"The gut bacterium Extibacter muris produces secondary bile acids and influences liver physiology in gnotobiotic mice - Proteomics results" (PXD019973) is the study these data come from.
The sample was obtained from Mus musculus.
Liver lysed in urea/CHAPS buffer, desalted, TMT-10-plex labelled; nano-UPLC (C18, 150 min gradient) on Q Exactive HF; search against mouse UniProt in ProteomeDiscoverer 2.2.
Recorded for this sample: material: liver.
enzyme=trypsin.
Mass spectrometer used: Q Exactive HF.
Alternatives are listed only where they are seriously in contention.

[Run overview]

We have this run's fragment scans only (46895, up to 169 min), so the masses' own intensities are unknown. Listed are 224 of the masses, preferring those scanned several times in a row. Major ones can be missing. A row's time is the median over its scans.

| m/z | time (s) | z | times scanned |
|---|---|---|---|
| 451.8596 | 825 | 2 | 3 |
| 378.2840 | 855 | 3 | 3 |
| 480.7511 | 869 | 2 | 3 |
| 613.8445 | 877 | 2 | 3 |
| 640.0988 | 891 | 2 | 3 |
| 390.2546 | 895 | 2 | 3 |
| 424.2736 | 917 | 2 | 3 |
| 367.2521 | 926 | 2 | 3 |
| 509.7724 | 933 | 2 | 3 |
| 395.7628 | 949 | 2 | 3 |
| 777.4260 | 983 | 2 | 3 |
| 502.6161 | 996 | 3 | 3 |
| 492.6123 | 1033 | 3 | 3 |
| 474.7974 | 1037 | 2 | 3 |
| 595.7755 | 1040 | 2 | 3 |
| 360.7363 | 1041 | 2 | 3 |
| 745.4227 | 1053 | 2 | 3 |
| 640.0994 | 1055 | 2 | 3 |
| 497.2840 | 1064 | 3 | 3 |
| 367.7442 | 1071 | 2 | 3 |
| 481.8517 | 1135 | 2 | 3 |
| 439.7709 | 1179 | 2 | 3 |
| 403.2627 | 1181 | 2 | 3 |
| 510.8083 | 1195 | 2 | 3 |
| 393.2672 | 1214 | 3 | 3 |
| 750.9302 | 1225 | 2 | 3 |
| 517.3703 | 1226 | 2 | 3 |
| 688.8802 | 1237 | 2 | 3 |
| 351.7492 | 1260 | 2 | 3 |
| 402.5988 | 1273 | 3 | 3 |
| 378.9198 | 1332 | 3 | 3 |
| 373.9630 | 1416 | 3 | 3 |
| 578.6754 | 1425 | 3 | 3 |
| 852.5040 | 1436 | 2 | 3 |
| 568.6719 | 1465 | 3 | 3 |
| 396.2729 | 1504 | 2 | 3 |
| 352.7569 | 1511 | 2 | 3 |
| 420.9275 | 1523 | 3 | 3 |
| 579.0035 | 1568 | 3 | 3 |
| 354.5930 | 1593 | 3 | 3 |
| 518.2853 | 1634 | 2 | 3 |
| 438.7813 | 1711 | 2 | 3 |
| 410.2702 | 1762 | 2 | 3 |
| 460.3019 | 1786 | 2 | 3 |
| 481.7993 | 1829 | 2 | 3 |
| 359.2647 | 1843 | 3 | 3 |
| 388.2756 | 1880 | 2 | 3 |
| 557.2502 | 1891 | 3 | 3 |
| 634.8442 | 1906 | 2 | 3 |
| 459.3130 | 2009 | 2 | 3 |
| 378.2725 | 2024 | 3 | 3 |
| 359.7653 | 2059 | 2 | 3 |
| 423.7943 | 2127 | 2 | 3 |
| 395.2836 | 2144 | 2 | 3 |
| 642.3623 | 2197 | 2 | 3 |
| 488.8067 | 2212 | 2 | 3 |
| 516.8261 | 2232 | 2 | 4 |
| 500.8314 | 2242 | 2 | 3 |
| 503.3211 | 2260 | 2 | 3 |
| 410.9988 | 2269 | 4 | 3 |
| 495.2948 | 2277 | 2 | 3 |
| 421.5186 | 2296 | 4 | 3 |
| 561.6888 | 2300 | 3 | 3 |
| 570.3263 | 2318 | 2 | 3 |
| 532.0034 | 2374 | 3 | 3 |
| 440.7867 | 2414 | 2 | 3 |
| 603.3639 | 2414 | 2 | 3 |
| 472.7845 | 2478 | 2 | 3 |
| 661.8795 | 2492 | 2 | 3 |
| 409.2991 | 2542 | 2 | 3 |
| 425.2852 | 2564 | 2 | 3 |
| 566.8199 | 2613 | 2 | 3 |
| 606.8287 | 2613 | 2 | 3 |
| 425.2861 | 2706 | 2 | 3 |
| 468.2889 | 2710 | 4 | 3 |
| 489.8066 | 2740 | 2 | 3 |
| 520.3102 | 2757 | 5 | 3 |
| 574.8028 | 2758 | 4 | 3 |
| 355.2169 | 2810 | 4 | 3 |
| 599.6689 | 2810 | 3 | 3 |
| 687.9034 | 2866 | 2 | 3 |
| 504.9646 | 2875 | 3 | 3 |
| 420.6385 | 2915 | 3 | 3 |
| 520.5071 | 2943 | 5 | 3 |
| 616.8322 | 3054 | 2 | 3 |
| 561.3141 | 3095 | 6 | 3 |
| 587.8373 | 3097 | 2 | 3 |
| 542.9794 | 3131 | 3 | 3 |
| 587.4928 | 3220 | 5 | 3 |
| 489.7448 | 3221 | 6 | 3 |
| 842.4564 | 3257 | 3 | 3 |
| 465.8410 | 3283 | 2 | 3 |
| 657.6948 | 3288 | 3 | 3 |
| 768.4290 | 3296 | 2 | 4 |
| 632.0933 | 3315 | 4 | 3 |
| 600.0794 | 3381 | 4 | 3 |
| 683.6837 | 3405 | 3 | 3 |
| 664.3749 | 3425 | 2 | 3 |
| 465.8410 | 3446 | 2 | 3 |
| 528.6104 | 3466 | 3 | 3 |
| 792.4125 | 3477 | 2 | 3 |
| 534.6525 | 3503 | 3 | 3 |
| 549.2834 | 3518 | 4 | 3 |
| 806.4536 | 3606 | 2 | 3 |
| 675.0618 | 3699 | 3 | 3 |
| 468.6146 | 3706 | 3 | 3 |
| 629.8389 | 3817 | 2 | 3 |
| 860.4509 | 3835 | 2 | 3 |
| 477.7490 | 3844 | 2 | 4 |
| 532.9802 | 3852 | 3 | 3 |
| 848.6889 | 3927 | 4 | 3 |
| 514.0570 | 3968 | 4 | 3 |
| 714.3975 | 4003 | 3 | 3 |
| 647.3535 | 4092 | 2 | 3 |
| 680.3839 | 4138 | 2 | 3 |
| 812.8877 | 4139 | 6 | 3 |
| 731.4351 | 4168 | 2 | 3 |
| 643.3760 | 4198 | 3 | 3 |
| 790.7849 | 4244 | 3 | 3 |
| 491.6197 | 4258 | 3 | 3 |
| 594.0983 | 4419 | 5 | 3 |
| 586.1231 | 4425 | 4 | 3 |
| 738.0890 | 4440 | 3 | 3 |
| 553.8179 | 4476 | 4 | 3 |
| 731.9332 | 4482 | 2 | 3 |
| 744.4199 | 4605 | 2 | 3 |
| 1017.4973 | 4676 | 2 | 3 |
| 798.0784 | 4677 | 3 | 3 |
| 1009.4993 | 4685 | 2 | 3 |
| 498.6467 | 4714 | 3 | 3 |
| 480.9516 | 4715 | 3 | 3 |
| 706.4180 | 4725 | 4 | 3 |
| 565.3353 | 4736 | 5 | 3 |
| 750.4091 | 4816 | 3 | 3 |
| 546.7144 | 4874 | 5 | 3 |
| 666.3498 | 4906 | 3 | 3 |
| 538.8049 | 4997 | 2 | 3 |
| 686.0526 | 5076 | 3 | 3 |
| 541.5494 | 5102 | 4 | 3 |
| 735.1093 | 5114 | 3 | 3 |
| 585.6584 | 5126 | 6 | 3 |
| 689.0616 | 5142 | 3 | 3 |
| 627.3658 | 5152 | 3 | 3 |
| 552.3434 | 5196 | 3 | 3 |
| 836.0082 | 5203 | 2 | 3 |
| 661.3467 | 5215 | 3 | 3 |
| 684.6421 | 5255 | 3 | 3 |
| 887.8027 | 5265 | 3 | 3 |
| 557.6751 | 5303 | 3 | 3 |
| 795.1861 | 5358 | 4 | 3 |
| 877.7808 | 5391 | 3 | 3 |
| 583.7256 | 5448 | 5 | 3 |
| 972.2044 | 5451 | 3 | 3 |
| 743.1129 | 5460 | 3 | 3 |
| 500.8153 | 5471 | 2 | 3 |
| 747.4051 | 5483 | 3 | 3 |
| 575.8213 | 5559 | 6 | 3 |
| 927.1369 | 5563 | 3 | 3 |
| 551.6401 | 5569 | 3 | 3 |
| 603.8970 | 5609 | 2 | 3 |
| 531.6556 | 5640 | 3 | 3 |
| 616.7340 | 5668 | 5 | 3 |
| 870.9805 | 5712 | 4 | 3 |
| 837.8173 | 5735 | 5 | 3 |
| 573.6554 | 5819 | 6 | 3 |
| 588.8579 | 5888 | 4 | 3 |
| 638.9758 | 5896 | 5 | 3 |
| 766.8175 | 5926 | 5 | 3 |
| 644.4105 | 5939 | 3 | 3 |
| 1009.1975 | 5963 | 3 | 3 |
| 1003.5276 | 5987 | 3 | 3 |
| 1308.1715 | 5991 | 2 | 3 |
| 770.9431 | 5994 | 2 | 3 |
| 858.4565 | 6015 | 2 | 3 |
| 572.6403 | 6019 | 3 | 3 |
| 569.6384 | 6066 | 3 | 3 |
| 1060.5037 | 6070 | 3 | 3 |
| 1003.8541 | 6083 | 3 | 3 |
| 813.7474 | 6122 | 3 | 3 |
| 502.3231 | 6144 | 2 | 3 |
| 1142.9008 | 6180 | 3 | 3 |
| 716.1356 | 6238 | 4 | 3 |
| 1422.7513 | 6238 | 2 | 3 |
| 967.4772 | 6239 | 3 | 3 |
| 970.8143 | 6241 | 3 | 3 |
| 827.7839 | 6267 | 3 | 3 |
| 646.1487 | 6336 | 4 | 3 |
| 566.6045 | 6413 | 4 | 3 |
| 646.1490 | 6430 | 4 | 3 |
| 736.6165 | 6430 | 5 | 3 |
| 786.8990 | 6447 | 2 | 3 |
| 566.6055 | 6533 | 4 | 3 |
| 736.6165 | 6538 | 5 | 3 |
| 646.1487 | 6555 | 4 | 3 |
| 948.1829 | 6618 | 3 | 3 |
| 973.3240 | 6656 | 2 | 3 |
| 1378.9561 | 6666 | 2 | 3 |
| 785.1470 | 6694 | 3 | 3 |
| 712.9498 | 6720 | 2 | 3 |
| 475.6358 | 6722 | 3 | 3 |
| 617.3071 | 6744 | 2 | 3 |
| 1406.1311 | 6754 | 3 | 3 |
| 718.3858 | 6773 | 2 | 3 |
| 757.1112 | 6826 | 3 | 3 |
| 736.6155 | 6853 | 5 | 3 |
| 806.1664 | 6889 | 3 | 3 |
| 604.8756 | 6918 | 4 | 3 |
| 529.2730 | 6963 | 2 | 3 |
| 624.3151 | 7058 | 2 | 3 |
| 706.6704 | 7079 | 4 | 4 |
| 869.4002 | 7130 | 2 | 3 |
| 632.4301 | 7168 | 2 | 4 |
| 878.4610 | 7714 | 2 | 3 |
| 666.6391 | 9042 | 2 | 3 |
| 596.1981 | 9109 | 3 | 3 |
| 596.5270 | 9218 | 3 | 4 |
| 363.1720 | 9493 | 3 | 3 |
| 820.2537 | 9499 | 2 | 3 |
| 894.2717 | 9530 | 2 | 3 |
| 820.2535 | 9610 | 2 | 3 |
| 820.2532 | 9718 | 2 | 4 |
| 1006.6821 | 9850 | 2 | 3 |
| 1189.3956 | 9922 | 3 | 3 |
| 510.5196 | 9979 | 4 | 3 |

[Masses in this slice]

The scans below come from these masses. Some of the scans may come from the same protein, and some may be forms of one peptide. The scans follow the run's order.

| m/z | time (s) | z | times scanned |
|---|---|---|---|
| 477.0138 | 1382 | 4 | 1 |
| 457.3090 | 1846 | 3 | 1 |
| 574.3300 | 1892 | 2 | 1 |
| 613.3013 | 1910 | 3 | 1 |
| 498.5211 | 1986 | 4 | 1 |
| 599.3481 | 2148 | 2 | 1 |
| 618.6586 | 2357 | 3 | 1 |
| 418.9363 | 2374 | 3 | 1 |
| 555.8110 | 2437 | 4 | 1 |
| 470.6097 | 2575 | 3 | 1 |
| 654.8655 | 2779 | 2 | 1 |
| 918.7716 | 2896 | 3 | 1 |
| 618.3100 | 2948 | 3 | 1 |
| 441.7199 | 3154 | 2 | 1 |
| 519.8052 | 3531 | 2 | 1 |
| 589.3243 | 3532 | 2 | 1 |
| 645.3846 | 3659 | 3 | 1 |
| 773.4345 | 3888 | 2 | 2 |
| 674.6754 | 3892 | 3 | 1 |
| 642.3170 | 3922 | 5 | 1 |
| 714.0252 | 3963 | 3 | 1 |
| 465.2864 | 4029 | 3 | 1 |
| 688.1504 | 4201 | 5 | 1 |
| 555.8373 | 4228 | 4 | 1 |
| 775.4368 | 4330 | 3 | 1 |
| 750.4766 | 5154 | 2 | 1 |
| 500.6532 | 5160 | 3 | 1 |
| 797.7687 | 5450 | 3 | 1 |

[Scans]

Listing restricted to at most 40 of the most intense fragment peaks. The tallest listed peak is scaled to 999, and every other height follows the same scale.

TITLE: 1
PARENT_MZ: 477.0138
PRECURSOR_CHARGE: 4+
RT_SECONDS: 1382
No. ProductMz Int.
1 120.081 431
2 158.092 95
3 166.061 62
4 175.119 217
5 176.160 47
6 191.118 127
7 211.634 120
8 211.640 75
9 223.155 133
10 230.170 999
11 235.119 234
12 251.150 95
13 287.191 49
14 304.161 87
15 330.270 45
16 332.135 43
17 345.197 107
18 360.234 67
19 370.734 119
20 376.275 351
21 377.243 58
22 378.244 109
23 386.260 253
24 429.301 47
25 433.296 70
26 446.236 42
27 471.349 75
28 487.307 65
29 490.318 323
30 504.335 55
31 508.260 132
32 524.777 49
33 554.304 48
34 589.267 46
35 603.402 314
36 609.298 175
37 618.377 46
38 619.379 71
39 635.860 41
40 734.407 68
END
Putative peptide: LK[TMT6plex]EEQK[TMT6plex]EEEER (prob. 70%)
Labelled peaks: y_1 +R 175.119, y_2 +E 304.161, y_6(2+) 524.777, b_2 +LK[TMT6plex] 471.349, y_1-NH3 158.092, intact tag 230.170

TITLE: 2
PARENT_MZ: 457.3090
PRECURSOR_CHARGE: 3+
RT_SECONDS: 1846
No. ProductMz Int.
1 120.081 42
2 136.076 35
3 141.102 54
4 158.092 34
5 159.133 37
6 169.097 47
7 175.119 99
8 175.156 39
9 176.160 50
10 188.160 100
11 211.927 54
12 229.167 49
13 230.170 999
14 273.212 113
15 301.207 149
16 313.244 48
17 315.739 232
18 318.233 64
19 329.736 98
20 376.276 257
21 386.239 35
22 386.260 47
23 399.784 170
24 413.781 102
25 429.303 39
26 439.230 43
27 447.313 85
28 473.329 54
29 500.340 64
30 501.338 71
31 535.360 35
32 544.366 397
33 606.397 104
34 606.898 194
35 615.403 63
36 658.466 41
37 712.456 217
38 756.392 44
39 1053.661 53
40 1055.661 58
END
Putative peptide: [TMT6plex]-AK[TMT6plex]PAPAK[TMT6plex] (prob. 99%)
Labelled peaks: y_1 +K[TMT6plex] 376.276, y_2 +A 447.313, y_3 +P 544.366, y_4 +A 615.403, y_5 +P 712.456, y_6(2+) +K[TMT6plex] 535.360, b_1 +[TMT6plex]-A 301.207, b_2 +K[TMT6plex] 658.466, b_2(2+) 329.736, b_4(2+) +PA 413.781, y_2-H2O 429.303, a_1 273.212, intact tag 230.170

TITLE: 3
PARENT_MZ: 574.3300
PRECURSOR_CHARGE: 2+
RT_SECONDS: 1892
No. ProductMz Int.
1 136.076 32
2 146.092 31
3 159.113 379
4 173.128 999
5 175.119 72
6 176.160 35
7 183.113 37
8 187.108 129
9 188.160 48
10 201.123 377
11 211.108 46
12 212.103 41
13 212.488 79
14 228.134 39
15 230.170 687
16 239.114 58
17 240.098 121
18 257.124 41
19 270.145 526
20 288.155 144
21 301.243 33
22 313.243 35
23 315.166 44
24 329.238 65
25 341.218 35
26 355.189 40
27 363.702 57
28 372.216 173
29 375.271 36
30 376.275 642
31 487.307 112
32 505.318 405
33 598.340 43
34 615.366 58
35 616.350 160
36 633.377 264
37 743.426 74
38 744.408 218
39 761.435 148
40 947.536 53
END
Putative peptide: SISVQQEK[TMT6plex] (prob. 99%)
Labelled peaks: y_1 +K[TMT6plex] 376.275, y_2 +E 505.318, y_3 +Q 633.377, y_4 +Q 761.435, y_6 +SV 947.536, b_2 +SI 201.123, b_3 +S 288.155, y_2-H2O 487.307, y_3-H2O 615.366, y_3-NH3 616.350, y_4-H2O 743.426, y_4-NH3 744.408, y_4-H2O(2+) 372.216, b_2-H2O 183.113, b_3-H2O 270.145, a_2 173.128, SV-CO internal 159.113, SV internal 187.108, VQ internal 228.134, QQ internal 257.124, SVQ internal 315.166, intact tag 230.170

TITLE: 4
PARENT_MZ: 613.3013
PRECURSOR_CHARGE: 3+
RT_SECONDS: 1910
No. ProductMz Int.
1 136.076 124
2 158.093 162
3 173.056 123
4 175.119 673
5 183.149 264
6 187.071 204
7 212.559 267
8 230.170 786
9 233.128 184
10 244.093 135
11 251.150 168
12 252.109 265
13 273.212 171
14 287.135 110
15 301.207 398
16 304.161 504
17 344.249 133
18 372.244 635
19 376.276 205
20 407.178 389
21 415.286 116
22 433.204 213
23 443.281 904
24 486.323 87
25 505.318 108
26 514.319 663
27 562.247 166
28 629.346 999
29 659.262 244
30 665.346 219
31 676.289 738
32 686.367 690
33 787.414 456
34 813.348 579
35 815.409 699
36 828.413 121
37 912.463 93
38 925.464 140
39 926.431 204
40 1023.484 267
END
Putative peptide: [TMT6plex]-AAAADGEPLHNEEER (prob. 99%)
Labelled peaks: y_1 +R 175.119, y_2 +E 304.161, y_3 +E 433.204, y_4 +E 562.247, y_5 +N 676.289, y_6 +H 813.348, y_6(2+) 407.178, y_7 +L 926.431, y_8 +P 1023.484, b_1 +[TMT6plex]-A 301.207, b_2 +A 372.244, b_3 +A 443.281, b_4 +A 514.319, b_5 +D 629.346, b_6 +G 686.367, b_7 +E 815.409, b_8 +P 912.463, y_1-NH3 158.093, y_2-NH3 287.135, y_5-NH3 659.262, a_1 273.212, a_2 344.249, a_3 415.286, a_4 486.323, a_7 787.414, DG internal 173.056, AD internal 187.071, NE internal 244.093, LH internal 251.150, HN internal 252.109, intact tag 230.170

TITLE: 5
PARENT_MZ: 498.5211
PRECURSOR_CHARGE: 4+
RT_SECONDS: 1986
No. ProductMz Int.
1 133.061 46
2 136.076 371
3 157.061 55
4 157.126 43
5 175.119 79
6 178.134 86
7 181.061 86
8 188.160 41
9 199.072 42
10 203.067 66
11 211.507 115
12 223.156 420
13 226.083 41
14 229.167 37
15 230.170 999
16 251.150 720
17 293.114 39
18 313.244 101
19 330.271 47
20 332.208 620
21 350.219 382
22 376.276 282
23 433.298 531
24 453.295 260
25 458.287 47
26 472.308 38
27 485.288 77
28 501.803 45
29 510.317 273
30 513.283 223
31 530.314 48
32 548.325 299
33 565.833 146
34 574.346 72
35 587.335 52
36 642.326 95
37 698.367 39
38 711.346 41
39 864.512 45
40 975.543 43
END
Putative peptide: HLVYESDQNK[TMT6plex]DGK[TMT6plex] (prob. 99%)
Labelled peaks: y_1 +K[TMT6plex] 376.276, y_2 +G 433.298, y_3 +D 548.325, y_4(2+) +K[TMT6plex] 453.295, y_5(2+) +N 510.317, y_6(2+) +Q 574.346, b_2 +HL 251.150, b_3 +V 350.219, b_4 +Y 513.283, b_5 +E 642.326, y_3-H2O 530.314, y_5-NH3(2+) 501.803, y_6-NH3(2+) 565.833, b_3-H2O 332.208, b_6-H2O 711.346, a_2 223.156, a_4 485.288, SD internal 203.067, YE internal 293.114, NK[TMT6plex] internal 472.308, NK[TMT6plex]D internal 587.335, imm. Y 136.076, intact tag 230.170

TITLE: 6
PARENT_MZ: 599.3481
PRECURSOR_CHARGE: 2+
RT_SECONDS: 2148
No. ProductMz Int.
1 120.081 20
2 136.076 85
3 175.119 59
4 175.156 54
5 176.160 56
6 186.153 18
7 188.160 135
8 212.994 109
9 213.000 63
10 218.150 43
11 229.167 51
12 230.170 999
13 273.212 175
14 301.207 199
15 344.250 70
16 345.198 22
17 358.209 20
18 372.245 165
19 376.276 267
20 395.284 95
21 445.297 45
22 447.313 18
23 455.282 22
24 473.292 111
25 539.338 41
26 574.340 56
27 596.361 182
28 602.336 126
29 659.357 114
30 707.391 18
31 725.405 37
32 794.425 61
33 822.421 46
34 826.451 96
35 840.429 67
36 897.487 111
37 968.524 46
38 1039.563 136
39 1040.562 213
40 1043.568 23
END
Putative peptide: [TMT6plex]-AATEGYK[TMT6plex] (prob. 99%)
Labelled peaks: y_1 +K[TMT6plex] 376.276, y_2 +Y 539.338, y_3 +G 596.361, y_4 +E 725.405, y_5 +T 826.451, y_6 +A 897.487, b_1 +[TMT6plex]-A 301.207, b_2 +A 372.245, b_3 +T 473.292, b_4 +E 602.336, b_5 +G 659.357, b_6 +Y 822.421, y_4-H2O 707.391, b_3-H2O 455.282, a_1 273.212, a_2 344.250, a_3 445.297, a_4 574.340, a_6 794.425, imm. Y 136.076, intact tag 230.170

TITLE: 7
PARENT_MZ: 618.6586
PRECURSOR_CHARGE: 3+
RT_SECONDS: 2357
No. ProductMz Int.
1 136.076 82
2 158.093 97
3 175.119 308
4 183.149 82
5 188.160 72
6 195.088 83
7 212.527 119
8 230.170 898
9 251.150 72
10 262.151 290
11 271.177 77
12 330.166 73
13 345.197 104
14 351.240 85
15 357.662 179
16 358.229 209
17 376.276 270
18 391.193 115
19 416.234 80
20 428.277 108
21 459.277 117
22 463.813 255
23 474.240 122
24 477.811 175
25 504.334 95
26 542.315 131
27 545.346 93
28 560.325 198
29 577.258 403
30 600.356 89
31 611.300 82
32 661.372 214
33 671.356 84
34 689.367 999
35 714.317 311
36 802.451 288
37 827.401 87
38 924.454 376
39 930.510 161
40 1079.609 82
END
Putative peptide: [TMT6plex]-QTTELQPLHGEESR (prob. 99%)
Labelled peaks: y_1 +R 175.119, y_2 +S 262.151, y_3 +E 391.193, y_5 +GE 577.258, y_6 +H 714.317, y_6(2+) 357.662, y_7 +L 827.401, y_8 +P 924.454, b_1 +[TMT6plex]-Q 358.229, b_2 +T 459.277, b_3 +T 560.325, b_4 +E 689.367, b_5 +L 802.451, b_6 +Q 930.510, y_1-NH3 158.093, b_3-H2O 542.315, b_4-H2O 671.356, a_4 661.372, HG internal 195.088, LH internal 251.150, intact tag 230.170

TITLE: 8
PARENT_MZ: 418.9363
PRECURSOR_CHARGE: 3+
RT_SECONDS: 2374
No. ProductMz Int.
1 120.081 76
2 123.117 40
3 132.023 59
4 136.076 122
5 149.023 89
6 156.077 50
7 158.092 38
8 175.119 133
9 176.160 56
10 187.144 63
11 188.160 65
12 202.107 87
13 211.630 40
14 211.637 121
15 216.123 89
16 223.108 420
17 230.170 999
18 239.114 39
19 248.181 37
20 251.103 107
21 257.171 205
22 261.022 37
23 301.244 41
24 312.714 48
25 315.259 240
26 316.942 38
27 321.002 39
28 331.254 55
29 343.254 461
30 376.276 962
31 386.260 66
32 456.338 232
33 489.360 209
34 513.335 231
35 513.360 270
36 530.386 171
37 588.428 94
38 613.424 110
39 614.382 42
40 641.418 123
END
Putative peptide: [TMT6plex]-ILGQTHK[TMT6plex] (prob. 99%)
Labelled peaks: y_1 +K[TMT6plex] 376.276, y_2 +H 513.335, y_2(2+) 257.171, y_3 +T 614.382, b_1 +[TMT6plex]-I 343.254, b_2 +L 456.338, b_3 +G 513.360, b_4 +Q 641.418, a_1 315.259, a_4 613.424, TH internal 239.114, intact tag 230.170

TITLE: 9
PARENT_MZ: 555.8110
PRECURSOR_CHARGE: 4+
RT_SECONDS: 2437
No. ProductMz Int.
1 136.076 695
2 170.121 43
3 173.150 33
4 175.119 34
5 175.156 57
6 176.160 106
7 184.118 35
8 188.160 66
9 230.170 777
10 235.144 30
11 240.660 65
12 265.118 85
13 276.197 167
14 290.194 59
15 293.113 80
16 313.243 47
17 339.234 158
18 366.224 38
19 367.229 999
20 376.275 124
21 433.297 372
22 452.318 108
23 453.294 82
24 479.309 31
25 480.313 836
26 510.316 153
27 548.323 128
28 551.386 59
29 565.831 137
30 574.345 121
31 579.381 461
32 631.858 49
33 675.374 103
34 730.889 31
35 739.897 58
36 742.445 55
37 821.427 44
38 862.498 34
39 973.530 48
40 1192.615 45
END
Relative to scan 5, the neutral mass is about 229.16 Da heavier. Recurring here: scan 5's y_1, y_2, y_3, y_4(2+), y_5(2+) and y_6(2+). Shifted by that mass: that scan's b_2 to 480.313, b_3 to 579.381, b_4 to 742.445.
Putative peptide: [TMT6plex]-HLVYESDQNK[TMT6plex]DGK[TMT6plex] (prob. 99%)
Labelled peaks: y_1 +K[TMT6plex] 376.275, y_2 +G 433.297, y_3 +D 548.323, y_4(2+) +K[TMT6plex] 453.294, y_5(2+) +N 510.316, y_6(2+) +Q 574.345, y_7(2+) +D 631.858, y_8(2+) +S 675.374, y_9(2+) +E 739.897, y_10(2+) +Y 821.427, b_1 +[TMT6plex]-H 367.229, b_1(2+) 184.118, b_2 +L 480.313, b_2(2+) 240.660, b_3 +V 579.381, b_3(2+) 290.194, b_4 +Y 742.445, y_6-NH3(2+) 565.831, y_9-H2O(2+) 730.889, a_1 339.234, a_2 452.318, a_3 551.386, YE-CO internal 265.118, YE internal 293.113, imm. Y 136.076, intact tag 230.170

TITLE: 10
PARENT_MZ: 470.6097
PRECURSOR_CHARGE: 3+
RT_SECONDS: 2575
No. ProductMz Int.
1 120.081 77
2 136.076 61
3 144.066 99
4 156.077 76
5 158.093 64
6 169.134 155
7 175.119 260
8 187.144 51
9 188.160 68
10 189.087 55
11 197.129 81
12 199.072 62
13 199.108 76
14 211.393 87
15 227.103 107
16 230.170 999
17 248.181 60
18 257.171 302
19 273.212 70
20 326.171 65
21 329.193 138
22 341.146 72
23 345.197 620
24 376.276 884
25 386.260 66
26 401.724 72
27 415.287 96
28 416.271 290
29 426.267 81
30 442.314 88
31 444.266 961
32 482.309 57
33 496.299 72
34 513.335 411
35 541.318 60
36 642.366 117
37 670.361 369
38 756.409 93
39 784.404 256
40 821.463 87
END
Putative peptide: [TMT6plex]-DVPENLHK[TMT6plex] (prob. 99%)
Labelled peaks: y_1 +K[TMT6plex] 376.276, y_2 +H 513.335, y_2(2+) 257.171, b_1 +[TMT6plex]-D 345.197, b_2 +V 444.266, b_3 +P 541.318, b_4 +E 670.361, b_5 +N 784.404, a_2 416.271, a_4 642.366, a_5 756.409, VP-CO internal 169.134, VP internal 197.129, PE-CO internal 199.108, PE internal 227.103, VPE internal 326.171, PEN internal 341.146, intact tag 230.170

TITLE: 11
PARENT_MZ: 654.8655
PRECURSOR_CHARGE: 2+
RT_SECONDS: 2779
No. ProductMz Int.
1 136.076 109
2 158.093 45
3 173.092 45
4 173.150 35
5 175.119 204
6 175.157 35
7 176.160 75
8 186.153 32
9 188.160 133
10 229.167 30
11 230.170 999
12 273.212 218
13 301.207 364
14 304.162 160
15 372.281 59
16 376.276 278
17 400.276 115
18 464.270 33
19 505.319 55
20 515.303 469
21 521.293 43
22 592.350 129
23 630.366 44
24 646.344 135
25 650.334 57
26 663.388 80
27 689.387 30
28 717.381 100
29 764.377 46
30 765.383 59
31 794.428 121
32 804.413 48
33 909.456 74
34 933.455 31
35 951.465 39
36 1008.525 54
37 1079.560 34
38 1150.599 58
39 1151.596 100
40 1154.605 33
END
Putative peptide: [TMT6plex]-AVDMASEK[TMT6plex] (prob. 99%)
Labelled peaks: y_1 +K[TMT6plex] 376.276, y_2 +E 505.319, y_3 +S 592.350, y_4 +A 663.388, y_5 +M 794.428, y_6 +D 909.456, y_7 +V 1008.525, b_1 +[TMT6plex]-A 301.207, b_2 +V 400.276, b_3 +D 515.303, b_4 +M 646.344, b_5 +A 717.381, b_6 +S 804.413, b_7 +E 933.455, a_1 273.212, a_2 372.281, a_5 689.387, intact tag 230.170

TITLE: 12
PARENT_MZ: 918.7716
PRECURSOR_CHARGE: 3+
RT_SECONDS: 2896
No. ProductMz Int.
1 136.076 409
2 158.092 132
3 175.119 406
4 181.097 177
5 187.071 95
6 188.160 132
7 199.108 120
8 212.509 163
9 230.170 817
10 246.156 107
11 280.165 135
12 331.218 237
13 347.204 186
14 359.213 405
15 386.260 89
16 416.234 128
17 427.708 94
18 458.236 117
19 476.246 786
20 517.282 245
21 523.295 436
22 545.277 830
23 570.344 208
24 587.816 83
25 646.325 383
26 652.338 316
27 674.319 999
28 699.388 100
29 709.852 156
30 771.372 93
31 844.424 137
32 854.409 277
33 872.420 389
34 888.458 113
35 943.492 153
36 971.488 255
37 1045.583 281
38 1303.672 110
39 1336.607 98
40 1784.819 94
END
Putative peptide: [TMT6plex]-EGEEPTVYSDDEEPK[TMT6plex]DETAR (prob. 99%)
Labelled peaks: y_1 +R 175.119, y_2 +A 246.156, y_3 +T 347.204, y_4 +E 476.246, y_7 +PK[TMT6plex]D 1045.583, y_7(2+) 523.295, y_8(2+) +E 587.816, y_9 +E 1303.672, y_9(2+) 652.338, y_10(2+) +D 709.852, b_1 +[TMT6plex]-E 359.213, b_2 +G 416.234, b_3 +E 545.277, b_4 +E 674.319, b_5 +P 771.372, b_6 +T 872.420, b_7 +V 971.488, b_10 +YSD 1336.607, y_1-NH3 158.092, y_4-H2O 458.236, b_6-H2O 854.409, a_1 331.218, a_3 517.282, a_4 646.325, a_6 844.424, a_7 943.492, PT-H2O internal 181.097, GE internal 187.071, PT internal 199.108, PK[TMT6plex]D internal 570.344, EPK[TMT6plex]D internal 699.388, imm. Y 136.076, intact tag 230.170

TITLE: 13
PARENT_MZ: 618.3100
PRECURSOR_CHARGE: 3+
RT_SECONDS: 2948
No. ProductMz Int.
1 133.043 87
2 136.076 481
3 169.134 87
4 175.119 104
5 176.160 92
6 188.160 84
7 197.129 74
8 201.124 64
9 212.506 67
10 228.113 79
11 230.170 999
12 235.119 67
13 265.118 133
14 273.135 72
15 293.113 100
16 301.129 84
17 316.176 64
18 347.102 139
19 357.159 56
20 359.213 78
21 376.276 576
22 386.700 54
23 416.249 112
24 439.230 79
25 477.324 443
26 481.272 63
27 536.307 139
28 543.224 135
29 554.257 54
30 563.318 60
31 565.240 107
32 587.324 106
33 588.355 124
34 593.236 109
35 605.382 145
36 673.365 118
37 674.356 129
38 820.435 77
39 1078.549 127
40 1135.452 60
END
Putative peptide: YEYHPVC[Carbamidomethyl]ADLQTK[TMT6plex] (prob. 99%)
Labelled peaks: y_1 +K[TMT6plex] 376.276, y_2 +T 477.324, y_3 +Q 605.382, b_2 +YE 293.113, b_4 +YH 593.236, b_9 1135.452, y_3-NH3 588.355, a_2 265.118, a_4 565.240, C[Carbamidomethyl]AD internal 347.102, PVC[Carbamidomethyl] internal 357.159, PVC[Carbamidomethyl]AD internal 543.224, imm. C(cam) 133.043, imm. Y 136.076, intact tag 230.170

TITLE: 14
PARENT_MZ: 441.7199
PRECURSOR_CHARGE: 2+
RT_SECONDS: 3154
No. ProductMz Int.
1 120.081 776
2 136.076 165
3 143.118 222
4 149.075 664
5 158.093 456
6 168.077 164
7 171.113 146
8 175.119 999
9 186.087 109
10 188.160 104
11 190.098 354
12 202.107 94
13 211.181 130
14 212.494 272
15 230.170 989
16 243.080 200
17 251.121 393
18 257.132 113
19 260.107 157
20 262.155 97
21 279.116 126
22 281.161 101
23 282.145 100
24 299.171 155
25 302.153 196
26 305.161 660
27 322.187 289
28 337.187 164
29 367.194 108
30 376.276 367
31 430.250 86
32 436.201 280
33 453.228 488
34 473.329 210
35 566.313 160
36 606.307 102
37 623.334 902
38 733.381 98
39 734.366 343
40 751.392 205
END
Putative peptide: MQGLMFR (prob. 99%)
Labelled peaks: y_1 +R 175.119, y_2 +F 322.187, y_3 +M 453.228, y_4 +L 566.313, y_5 +G 623.334, y_6 +Q 751.392, b_2 +MQ 260.107, y_1-NH3 158.093, y_2-NH3 305.161, y_3-NH3 436.201, y_5-NH3 606.307, y_6-NH3 734.366, b_2-NH3 243.080, GL-CO internal 143.118, GL internal 171.113, QG internal 186.087, MF-CO internal 251.121, MF internal 279.116, QGL internal 299.171, GLM internal 302.153, imm. F 120.081

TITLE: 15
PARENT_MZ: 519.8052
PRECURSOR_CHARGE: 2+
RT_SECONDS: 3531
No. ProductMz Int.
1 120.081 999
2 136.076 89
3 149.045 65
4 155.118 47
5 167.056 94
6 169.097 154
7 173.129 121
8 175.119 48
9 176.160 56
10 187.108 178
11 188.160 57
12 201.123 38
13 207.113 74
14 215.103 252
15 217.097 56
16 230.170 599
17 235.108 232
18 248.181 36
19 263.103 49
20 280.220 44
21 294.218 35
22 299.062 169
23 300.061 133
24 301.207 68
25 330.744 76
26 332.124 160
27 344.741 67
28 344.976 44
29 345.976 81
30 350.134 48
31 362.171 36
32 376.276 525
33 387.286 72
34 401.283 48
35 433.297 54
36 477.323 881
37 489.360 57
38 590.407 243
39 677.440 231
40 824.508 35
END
Putative peptide: VDFSITK[TMT6plex] (prob. 98%)
Labelled peaks: y_1 +K[TMT6plex] 376.276, y_2 +T 477.323, y_3 +I 590.407, y_4 +S 677.440, y_5 +F 824.508, b_2 +VD 215.103, b_3 +F 362.171, a_2 187.108, SI-CO internal 173.129, SI internal 201.123, FS-CO internal 207.113, FS-H2O internal 217.097, FS internal 235.108, DF internal 263.103, DFS-H2O internal 332.124, DFS internal 350.134, imm. F 120.081, intact tag 230.170

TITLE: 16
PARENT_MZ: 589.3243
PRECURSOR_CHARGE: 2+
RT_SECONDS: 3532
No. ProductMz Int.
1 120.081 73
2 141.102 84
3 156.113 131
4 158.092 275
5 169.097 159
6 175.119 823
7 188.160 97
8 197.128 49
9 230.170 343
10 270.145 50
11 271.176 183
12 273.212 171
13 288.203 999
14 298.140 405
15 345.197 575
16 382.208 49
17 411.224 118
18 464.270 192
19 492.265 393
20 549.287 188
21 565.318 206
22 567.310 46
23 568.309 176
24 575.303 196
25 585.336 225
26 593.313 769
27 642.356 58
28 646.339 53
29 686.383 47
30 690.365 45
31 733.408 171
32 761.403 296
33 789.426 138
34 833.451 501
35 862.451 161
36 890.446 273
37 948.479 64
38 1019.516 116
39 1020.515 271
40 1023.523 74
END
Putative peptide: [TMT6plex]-DFTPAELR (prob. 99%)
Labelled peaks: y_1 +R 175.119, y_2 +L 288.203, y_5 +PAE 585.336, y_6 +T 686.383, y_7 +F 833.451, b_1 +[TMT6plex]-D 345.197, b_2 +F 492.265, b_3 +T 593.313, b_4 +P 690.365, b_5 +A 761.403, b_6 +E 890.446, y_1-NH3 158.092, y_2-NH3 271.176, y_5-NH3 568.309, b_3-H2O 575.303, a_2 464.270, a_3 565.318, a_5 733.408, a_6 862.451, PA-CO internal 141.102, PA internal 169.097, TPA internal 270.145, PAE internal 298.140, PAEL internal 411.224, imm. F 120.081, intact tag 230.170

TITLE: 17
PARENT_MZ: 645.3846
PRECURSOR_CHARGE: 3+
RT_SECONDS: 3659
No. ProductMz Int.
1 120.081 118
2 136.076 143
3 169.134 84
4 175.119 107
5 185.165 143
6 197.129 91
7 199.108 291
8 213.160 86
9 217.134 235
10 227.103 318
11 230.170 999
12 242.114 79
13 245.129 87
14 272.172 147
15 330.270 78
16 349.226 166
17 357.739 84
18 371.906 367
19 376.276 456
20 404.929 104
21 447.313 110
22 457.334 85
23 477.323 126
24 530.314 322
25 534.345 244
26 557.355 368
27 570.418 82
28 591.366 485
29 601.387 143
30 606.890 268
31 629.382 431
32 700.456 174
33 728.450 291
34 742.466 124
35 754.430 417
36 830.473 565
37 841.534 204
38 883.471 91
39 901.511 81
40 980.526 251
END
Putative peptide: unassigned

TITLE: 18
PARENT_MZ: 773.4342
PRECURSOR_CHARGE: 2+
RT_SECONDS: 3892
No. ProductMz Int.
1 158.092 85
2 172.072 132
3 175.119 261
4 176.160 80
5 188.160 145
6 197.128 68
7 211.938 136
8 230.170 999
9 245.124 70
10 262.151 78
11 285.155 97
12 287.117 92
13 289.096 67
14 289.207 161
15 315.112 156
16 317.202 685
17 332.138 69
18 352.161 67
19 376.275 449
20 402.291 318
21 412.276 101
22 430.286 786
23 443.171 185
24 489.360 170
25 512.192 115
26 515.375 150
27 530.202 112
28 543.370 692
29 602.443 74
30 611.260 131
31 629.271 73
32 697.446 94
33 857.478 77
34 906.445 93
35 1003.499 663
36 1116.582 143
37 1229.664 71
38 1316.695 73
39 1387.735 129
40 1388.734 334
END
Putative peptide: [TMT6plex]-SLLPGC[Carbamidomethyl]QSVISR (prob. 99%)
Labelled peaks: y_1 +R 175.119, y_2 +S 262.151, y_8 906.445, y_9 +P 1003.499, y_10 +L 1116.582, y_11 +L 1229.664, b_1 +[TMT6plex]-S 317.202, b_2 +L 430.286, b_3 +L 543.370, b_5 +PG 697.446, b_6 +C[Carbamidomethyl] 857.478, y_1-NH3 158.092, y_2-NH3 245.124, b_2-H2O 412.276, a_1 289.207, a_2 402.291, a_3 515.375, C[Carbamidomethyl]Q internal 289.096, PGC[Carbamidomethyl] internal 315.112, PGC[Carbamidomethyl]Q internal 443.171, PGC[Carbamidomethyl]QS internal 530.202, PGC[Carbamidomethyl]QSV internal 629.271, intact tag 230.170

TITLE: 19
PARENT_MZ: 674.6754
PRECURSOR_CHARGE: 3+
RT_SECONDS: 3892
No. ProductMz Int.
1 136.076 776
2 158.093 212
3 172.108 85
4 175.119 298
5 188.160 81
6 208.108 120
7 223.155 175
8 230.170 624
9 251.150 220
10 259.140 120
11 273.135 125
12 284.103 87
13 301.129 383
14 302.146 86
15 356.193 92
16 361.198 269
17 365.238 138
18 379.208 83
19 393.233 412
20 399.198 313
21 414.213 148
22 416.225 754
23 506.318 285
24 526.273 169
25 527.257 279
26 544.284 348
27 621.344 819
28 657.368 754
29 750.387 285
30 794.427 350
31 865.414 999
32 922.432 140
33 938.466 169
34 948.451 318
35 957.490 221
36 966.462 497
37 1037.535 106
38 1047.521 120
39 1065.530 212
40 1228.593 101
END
Putative peptide: [TMT6plex]-YLDEDTVYHLQPSGR (prob. 99%)
Labelled peaks: y_1 +R 175.119, y_4 +PSG 416.225, y_5 +Q 544.284, y_6 +L 657.368, y_7 +H 794.427, y_8 +Y 957.490, b_1 +[TMT6plex]-Y 393.233, b_2 +L 506.318, b_3 +D 621.344, b_4 +E 750.387, b_5 +D 865.414, b_6 +T 966.462, b_7 +V 1065.530, b_8 +Y 1228.593, y_1-NH3 158.093, y_3-NH3 302.146, y_4-NH3 399.198, y_5-H2O 526.273, y_5-NH3 527.257, b_6-H2O 948.451, b_7-H2O 1047.521, a_1 365.238, a_6 938.466, a_7 1037.535, HL-CO internal 223.155, HL internal 251.150, YH-CO internal 273.135, YH internal 301.129, HLQ internal 379.208, YHL internal 414.213, imm. Y 136.076, intact tag 230.170

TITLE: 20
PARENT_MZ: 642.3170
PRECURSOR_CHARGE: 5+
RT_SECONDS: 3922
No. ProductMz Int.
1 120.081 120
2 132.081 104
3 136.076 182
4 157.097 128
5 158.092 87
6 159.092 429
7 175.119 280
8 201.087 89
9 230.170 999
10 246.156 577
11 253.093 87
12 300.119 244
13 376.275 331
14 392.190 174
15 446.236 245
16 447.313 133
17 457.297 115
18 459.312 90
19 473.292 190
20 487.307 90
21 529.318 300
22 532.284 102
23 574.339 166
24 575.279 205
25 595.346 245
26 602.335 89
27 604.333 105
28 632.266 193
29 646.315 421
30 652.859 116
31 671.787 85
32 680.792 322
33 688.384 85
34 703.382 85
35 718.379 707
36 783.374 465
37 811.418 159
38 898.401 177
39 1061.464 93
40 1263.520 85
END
Putative peptide: MDK[TMT6plex]EETK[TMT6plex]DWILPSDYDHAEAEAR (prob. 99%)
Labelled peaks: y_1 +R 175.119, y_2 +A 246.156, y_4 +AE 446.236, y_5 +E 575.279, y_6 +A 646.315, y_7 +H 783.374, y_7(2+) 392.190, y_8 +D 898.401, y_9 +Y 1061.464, y_11 +SD 1263.520, y_11(2+) 632.266, y_12(2+) +P 680.792, b_3 +MDK[TMT6plex] 604.333, b_8(2+) 718.379, b_9(2+) +W 811.418, y_1-NH3 158.092, y_12-H2O(2+) 671.787, AE internal 201.087, DH internal 253.093, PSD internal 300.119, TK[TMT6plex] internal 459.312, DK[TMT6plex] internal 473.292, K[TMT6plex]E internal 487.307, TK[TMT6plex]D internal 574.339, DK[TMT6plex]E internal 602.335, ETK[TMT6plex]D internal 703.382, imm. Y 136.076, imm. W 159.092, intact tag 230.170

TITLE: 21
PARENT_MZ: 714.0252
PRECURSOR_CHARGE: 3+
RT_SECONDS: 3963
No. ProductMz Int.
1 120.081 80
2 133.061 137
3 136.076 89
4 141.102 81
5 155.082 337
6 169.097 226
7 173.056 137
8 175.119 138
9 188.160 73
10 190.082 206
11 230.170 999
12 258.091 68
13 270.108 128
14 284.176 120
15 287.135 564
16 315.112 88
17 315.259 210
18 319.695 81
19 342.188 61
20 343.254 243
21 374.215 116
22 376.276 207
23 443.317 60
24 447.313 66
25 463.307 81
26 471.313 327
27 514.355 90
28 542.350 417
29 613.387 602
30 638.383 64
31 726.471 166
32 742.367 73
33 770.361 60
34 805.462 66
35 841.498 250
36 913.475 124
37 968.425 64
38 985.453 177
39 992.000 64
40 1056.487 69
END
Putative peptide: [TMT6plex]-LQAALDNEAGGRPAMEPGN (prob. 99%)
Labelled peaks: y_1 +N 133.061, y_2 +G 190.082, y_3 +P 287.135, y_10 985.453, y_11 +A 1056.487, b_1 +[TMT6plex]-L 343.254, b_2 +Q 471.313, b_3 +A 542.350, b_4 +A 613.387, b_5 +L 726.471, b_6 +D 841.498, y_2-NH3 173.056, y_3-NH3 270.108, y_10-NH3 968.425, a_1 315.259, a_2 443.317, a_3 514.355, PA-CO internal 141.102, PG internal 155.082, PA internal 169.097, AGGR internal 342.188, intact tag 230.170

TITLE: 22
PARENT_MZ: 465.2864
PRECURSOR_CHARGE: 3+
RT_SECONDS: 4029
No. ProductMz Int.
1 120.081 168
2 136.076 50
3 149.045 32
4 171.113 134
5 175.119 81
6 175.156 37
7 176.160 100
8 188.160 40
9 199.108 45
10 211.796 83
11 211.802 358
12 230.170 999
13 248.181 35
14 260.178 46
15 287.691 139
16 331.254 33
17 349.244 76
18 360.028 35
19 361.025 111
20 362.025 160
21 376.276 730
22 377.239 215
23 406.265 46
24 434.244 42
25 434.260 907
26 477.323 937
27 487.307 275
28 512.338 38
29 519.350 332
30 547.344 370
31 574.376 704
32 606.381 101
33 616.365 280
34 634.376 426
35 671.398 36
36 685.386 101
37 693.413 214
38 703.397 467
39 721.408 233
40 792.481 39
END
Putative peptide: [TMT6plex]-FGISSVPTK[TMT6plex] (prob. 99%)
Labelled peaks: y_1 +K[TMT6plex] 376.276, y_2 +T 477.323, y_3 +P 574.376, y_3(2+) 287.691, b_1 +[TMT6plex]-F 377.239, b_2 +G 434.260, b_3 +I 547.344, b_4 +S 634.376, b_5 +S 721.408, b_4-H2O 616.365, b_5-H2O 703.397, a_1 349.244, a_2 406.265, a_3 519.350, a_4 606.381, a_5 693.413, GI internal 171.113, PT internal 199.108, imm. F 120.081, intact tag 230.170

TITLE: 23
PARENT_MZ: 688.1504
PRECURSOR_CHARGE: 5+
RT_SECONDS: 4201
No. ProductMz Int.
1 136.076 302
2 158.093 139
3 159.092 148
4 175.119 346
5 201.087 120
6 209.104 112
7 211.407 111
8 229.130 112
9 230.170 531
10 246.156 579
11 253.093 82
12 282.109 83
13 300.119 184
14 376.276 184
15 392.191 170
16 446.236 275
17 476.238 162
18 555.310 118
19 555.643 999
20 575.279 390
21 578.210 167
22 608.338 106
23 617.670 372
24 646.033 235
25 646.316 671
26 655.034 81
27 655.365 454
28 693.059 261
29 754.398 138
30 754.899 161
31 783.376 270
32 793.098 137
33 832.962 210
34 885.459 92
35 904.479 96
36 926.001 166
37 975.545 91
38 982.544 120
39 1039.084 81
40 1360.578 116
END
Relative to scan 20, the neutral mass is about 229.17 Da heavier. Shared peaks include scan 20's y_1, y_2, y_4, y_5, y_6, y_7 and y_7(2+). Moved by the same mass, divided by the ion's charge: that scan's b_8(2+) to 832.962, b_9(2+) to 926.001.
Putative peptide: [TMT6plex]-MDK[TMT6plex]EETK[TMT6plex]DWILPSDYDHAEAEAR (prob. 99%)
Labelled peaks: y_1 +R 175.119, y_2 +A 246.156, y_4 +AE 446.236, y_5 +E 575.279, y_6 +A 646.316, y_7 +H 783.376, y_7(2+) 392.191, y_12 1360.578, b_2 +[TMT6plex]-MD 476.238, b_8(2+) 832.962, b_8(3+) 555.643, b_9(2+) +W 926.001, b_9(3+) 617.670, b_10(2+) +I 982.544, b_10(3+) 655.365, b_11(2+) +L 1039.084, b_11(3+) 693.059, b_16(3+) 885.459, y_1-NH3 158.093, y_2-NH3 229.130, AE internal 201.087, HA internal 209.104, DH internal 253.093, PSD-H2O internal 282.109, PSD internal 300.119, PSDYD internal 578.210, imm. Y 136.076, imm. W 159.092, intact tag 230.170

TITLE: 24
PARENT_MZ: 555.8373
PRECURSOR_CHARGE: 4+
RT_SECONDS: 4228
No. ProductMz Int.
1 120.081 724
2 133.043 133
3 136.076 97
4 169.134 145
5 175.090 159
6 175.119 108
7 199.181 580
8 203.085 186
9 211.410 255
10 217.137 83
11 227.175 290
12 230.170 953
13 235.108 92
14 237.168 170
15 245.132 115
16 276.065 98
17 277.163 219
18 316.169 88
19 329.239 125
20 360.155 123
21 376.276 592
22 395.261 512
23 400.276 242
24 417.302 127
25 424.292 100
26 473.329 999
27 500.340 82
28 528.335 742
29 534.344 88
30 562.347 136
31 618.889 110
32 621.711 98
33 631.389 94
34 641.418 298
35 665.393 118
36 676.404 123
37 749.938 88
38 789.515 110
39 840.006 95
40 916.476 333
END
Putative peptide: ILMAINGK[TMT6plex]VFDVTK[TMT6plex]GR (prob. 55%)
Labelled peaks: y_1 +R 175.119, y_5 789.515, y_5(2+) 395.261, y_11(2+) 840.006, y_13(3+) +AI 621.711, y_14(3+) +M 665.393, b_2 +IL 227.175, a_2 199.181, LMA internal 316.169, imm. F 120.081, intact tag 230.170

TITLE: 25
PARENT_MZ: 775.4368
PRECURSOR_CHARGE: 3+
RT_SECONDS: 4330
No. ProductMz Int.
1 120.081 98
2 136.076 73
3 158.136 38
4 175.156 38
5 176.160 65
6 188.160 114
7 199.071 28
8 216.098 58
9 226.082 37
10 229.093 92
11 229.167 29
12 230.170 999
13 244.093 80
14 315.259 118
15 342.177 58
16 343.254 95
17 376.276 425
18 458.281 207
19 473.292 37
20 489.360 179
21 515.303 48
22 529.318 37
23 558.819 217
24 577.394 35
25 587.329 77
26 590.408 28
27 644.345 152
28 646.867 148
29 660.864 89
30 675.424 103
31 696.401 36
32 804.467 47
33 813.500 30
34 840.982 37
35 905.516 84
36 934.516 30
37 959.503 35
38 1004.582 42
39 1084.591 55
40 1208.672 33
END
Putative peptide: [TMT6plex]-IDADK[TMT6plex]DGFVTEGELK[TMT6plex] (prob. 99%)
Labelled peaks: y_1 +K[TMT6plex] 376.276, y_2 +L 489.360, y_4 +GE 675.424, y_5 +E 804.467, y_6 +T 905.516, y_7 +V 1004.582, y_9 +GF 1208.672, y_11(2+) +K[TMT6plex]D 840.982, b_1 +[TMT6plex]-I 343.254, b_2 +D 458.281, b_3 +A 529.318, b_4 +D 644.345, b_6(2+) +K[TMT6plex]D 558.819, b_7(2+) +G 587.329, b_8(2+) +F 660.864, a_1 315.259, DK[TMT6plex] internal 473.292, imm. F 120.081, intact tag 230.170

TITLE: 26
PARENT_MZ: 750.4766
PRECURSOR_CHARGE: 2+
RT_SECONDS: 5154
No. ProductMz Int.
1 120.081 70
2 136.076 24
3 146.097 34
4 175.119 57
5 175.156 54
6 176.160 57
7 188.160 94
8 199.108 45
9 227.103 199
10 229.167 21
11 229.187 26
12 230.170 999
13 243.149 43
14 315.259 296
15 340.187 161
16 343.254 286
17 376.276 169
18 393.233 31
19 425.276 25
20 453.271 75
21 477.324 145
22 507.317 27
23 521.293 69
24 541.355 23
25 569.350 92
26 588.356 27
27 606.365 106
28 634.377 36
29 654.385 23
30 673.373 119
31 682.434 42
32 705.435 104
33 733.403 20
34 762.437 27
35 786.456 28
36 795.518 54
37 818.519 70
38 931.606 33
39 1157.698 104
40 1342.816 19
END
Putative peptide: [TMT6plex]-LPEILVETK[TMT6plex] (prob. 99%)
Labelled peaks: y_1 +K[TMT6plex] 376.276, y_2 +T 477.324, y_3 +E 606.365, y_4 +V 705.435, y_5 +L 818.519, y_6 +I 931.606, y_8 +PE 1157.698, b_1 +[TMT6plex]-L 343.254, b_3 +PE 569.350, b_4 +I 682.434, b_5 +L 795.518, y_3-H2O 588.356, a_1 315.259, a_3 541.355, PEI internal 340.187, PEIL internal 453.271, intact tag 230.170

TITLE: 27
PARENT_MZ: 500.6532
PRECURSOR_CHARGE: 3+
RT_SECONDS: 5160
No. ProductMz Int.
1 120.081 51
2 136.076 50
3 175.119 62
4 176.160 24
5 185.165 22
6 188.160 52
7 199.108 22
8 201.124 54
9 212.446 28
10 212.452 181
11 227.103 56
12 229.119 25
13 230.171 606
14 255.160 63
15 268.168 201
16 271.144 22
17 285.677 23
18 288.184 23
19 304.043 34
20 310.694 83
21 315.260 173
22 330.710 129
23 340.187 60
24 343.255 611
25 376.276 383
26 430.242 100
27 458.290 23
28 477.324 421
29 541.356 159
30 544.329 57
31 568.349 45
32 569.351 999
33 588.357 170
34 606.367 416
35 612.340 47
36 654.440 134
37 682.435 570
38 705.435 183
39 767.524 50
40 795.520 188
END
Same neutral mass as scan 26, at another charge and at about the same time. Shared peaks include that scan's b_1, b_3, b_4, b_5, y_1, y_2, y_3 and y_4.
Putative peptide: [TMT6plex]-LPEILVETK[TMT6plex] (prob. 99%)
Labelled peaks: y_1 +K[TMT6plex] 376.276, y_2 +T 477.324, y_3 +E 606.367, y_4 +V 705.435, b_1 +[TMT6plex]-L 343.255, b_3 +PE 569.351, b_4 +I 682.435, b_5 +L 795.520, y_3-H2O 588.357, a_1 315.260, a_3 541.356, a_4 654.440, a_5 767.524, PE-CO internal 199.108, VE-CO internal 201.124, PE internal 227.103, VE internal 229.119, PEI internal 340.187, intact tag 230.171

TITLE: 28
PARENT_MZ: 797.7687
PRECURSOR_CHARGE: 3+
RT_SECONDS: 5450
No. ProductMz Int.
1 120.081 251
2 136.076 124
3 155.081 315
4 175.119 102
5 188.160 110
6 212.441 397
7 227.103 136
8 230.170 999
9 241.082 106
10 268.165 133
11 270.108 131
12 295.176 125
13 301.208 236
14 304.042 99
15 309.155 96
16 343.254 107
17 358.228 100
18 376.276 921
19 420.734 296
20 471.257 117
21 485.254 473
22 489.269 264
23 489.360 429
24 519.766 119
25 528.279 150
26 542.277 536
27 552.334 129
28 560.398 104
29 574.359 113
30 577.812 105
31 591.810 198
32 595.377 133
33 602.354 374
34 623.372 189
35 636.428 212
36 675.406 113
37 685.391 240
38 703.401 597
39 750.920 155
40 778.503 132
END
Putative peptide: [TMT6plex]-GAMLTHENVVSNMAAFLK[TMT6plex] (prob. 99%)
Labelled peaks: y_1 +K[TMT6plex] 376.276, y_2 +L 489.360, y_3 +F 636.428, y_5 +AA 778.503, b_2 +[TMT6plex]-GA 358.228, b_3 +M 489.269, b_4 +L 602.354, b_5 +T 703.401, b_6(2+) +H 420.734, b_7(2+) +E 485.254, b_8(2+) +N 542.277, b_9(2+) +V 591.810, b_3-H2O 471.257, b_5-H2O 685.391, a_4 574.359, a_5 675.406, imm. F 120.081, intact tag 230.170

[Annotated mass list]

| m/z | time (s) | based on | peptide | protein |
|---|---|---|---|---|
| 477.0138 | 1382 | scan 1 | LK[TMT6plex]EEQK[TMT6plex]EEEER (uncertain) | Ddrgk1, if the peptide is right |
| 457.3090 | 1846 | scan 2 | [TMT6plex]-AK[TMT6plex]PAPAK[TMT6plex] | Hmgn1 |
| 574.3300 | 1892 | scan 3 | SISVQQEK[TMT6plex] | Atp5pb |
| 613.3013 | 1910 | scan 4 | [TMT6plex]-AAAADGEPLHNEEER | Ddrgk1 |
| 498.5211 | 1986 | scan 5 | HLVYESDQNK[TMT6plex]DGK[TMT6plex] | Calu |
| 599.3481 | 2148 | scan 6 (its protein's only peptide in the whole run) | [TMT6plex]-AATEGYK[TMT6plex] | Asrgl1 (rests on one peptide) |
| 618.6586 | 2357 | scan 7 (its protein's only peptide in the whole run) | [TMT6plex]-QTTELQPLHGEESR | Hamp2 (or a close relative) (rests on one peptide) |
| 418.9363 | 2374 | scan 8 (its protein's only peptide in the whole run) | [TMT6plex]-ILGQTHK[TMT6plex] | G6pc1 (rests on one peptide) |
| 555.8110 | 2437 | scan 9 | [TMT6plex]-HLVYESDQNK[TMT6plex]DGK[TMT6plex] | Calu |
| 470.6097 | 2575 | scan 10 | [TMT6plex]-DVPENLHK[TMT6plex] | Lactb2 |
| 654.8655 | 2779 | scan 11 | [TMT6plex]-AVDMASEK[TMT6plex] | Sarnp |
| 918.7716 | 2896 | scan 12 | [TMT6plex]-EGEEPTVYSDDEEPK[TMT6plex]DETAR | Pgrmc1 |
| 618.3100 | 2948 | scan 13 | YEYHPVC[Carbamidomethyl]ADLQTK[TMT6plex] | Chchd3 |
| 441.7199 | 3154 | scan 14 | MQGLMFR | Fam136a |
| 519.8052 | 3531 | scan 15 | VDFSITK[TMT6plex] | Tra2b |
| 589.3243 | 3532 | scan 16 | [TMT6plex]-DFTPAELR | Pgrmc1 |
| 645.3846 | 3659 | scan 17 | unlabelled | - |
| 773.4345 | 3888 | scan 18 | [TMT6plex]-SLLPGC[Carbamidomethyl]QSVISR | Ethe1 |
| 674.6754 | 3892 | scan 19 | [TMT6plex]-YLDEDTVYHLQPSGR | Mat1a |
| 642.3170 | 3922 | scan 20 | MDK[TMT6plex]EETK[TMT6plex]DWILPSDYDHAEAEAR | Calu |
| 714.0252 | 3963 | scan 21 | [TMT6plex]-LQAALDNEAGGRPAMEPGN | Hnrnpu |
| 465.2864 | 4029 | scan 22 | [TMT6plex]-FGISSVPTK[TMT6plex] | Sarnp |
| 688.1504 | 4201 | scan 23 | [TMT6plex]-MDK[TMT6plex]EETK[TMT6plex]DWILPSDYDHAEAEAR | Calu |
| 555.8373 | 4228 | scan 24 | ILMAINGK[TMT6plex]VFDVTK[TMT6plex]GR (uncertain) | Pgrmc1, if the peptide is right |
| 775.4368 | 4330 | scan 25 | [TMT6plex]-IDADK[TMT6plex]DGFVTEGELK[TMT6plex] | a variant or close relative of Calu |
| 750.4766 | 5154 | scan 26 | [TMT6plex]-LPEILVETK[TMT6plex] | Ldhd |
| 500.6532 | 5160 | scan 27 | [TMT6plex]-LPEILVETK[TMT6plex] | Ldhd |
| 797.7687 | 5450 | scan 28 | [TMT6plex]-GAMLTHENVVSNMAAFLK[TMT6plex] | Acsl5 |

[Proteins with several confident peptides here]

- Scans 5, 9, 20, 23 and 25: 3 peptides of Calumenin (Calu, O35887) or of its close relatives.
- Scans 11 and 22: 2 peptides of SAP domain-containing ribonucleoprotein (Sarnp, Q9D1J3). These scans cover residues 81-88 and 127-135 of its 210 residues.
- Scans 12 and 16: 2 peptides of Membrane-associated progesterone receptor component 1 (Pgrmc1, O55022). These scans cover residues 72-79 and 173-192 of its 195 residues. Scan 24 may belong here too.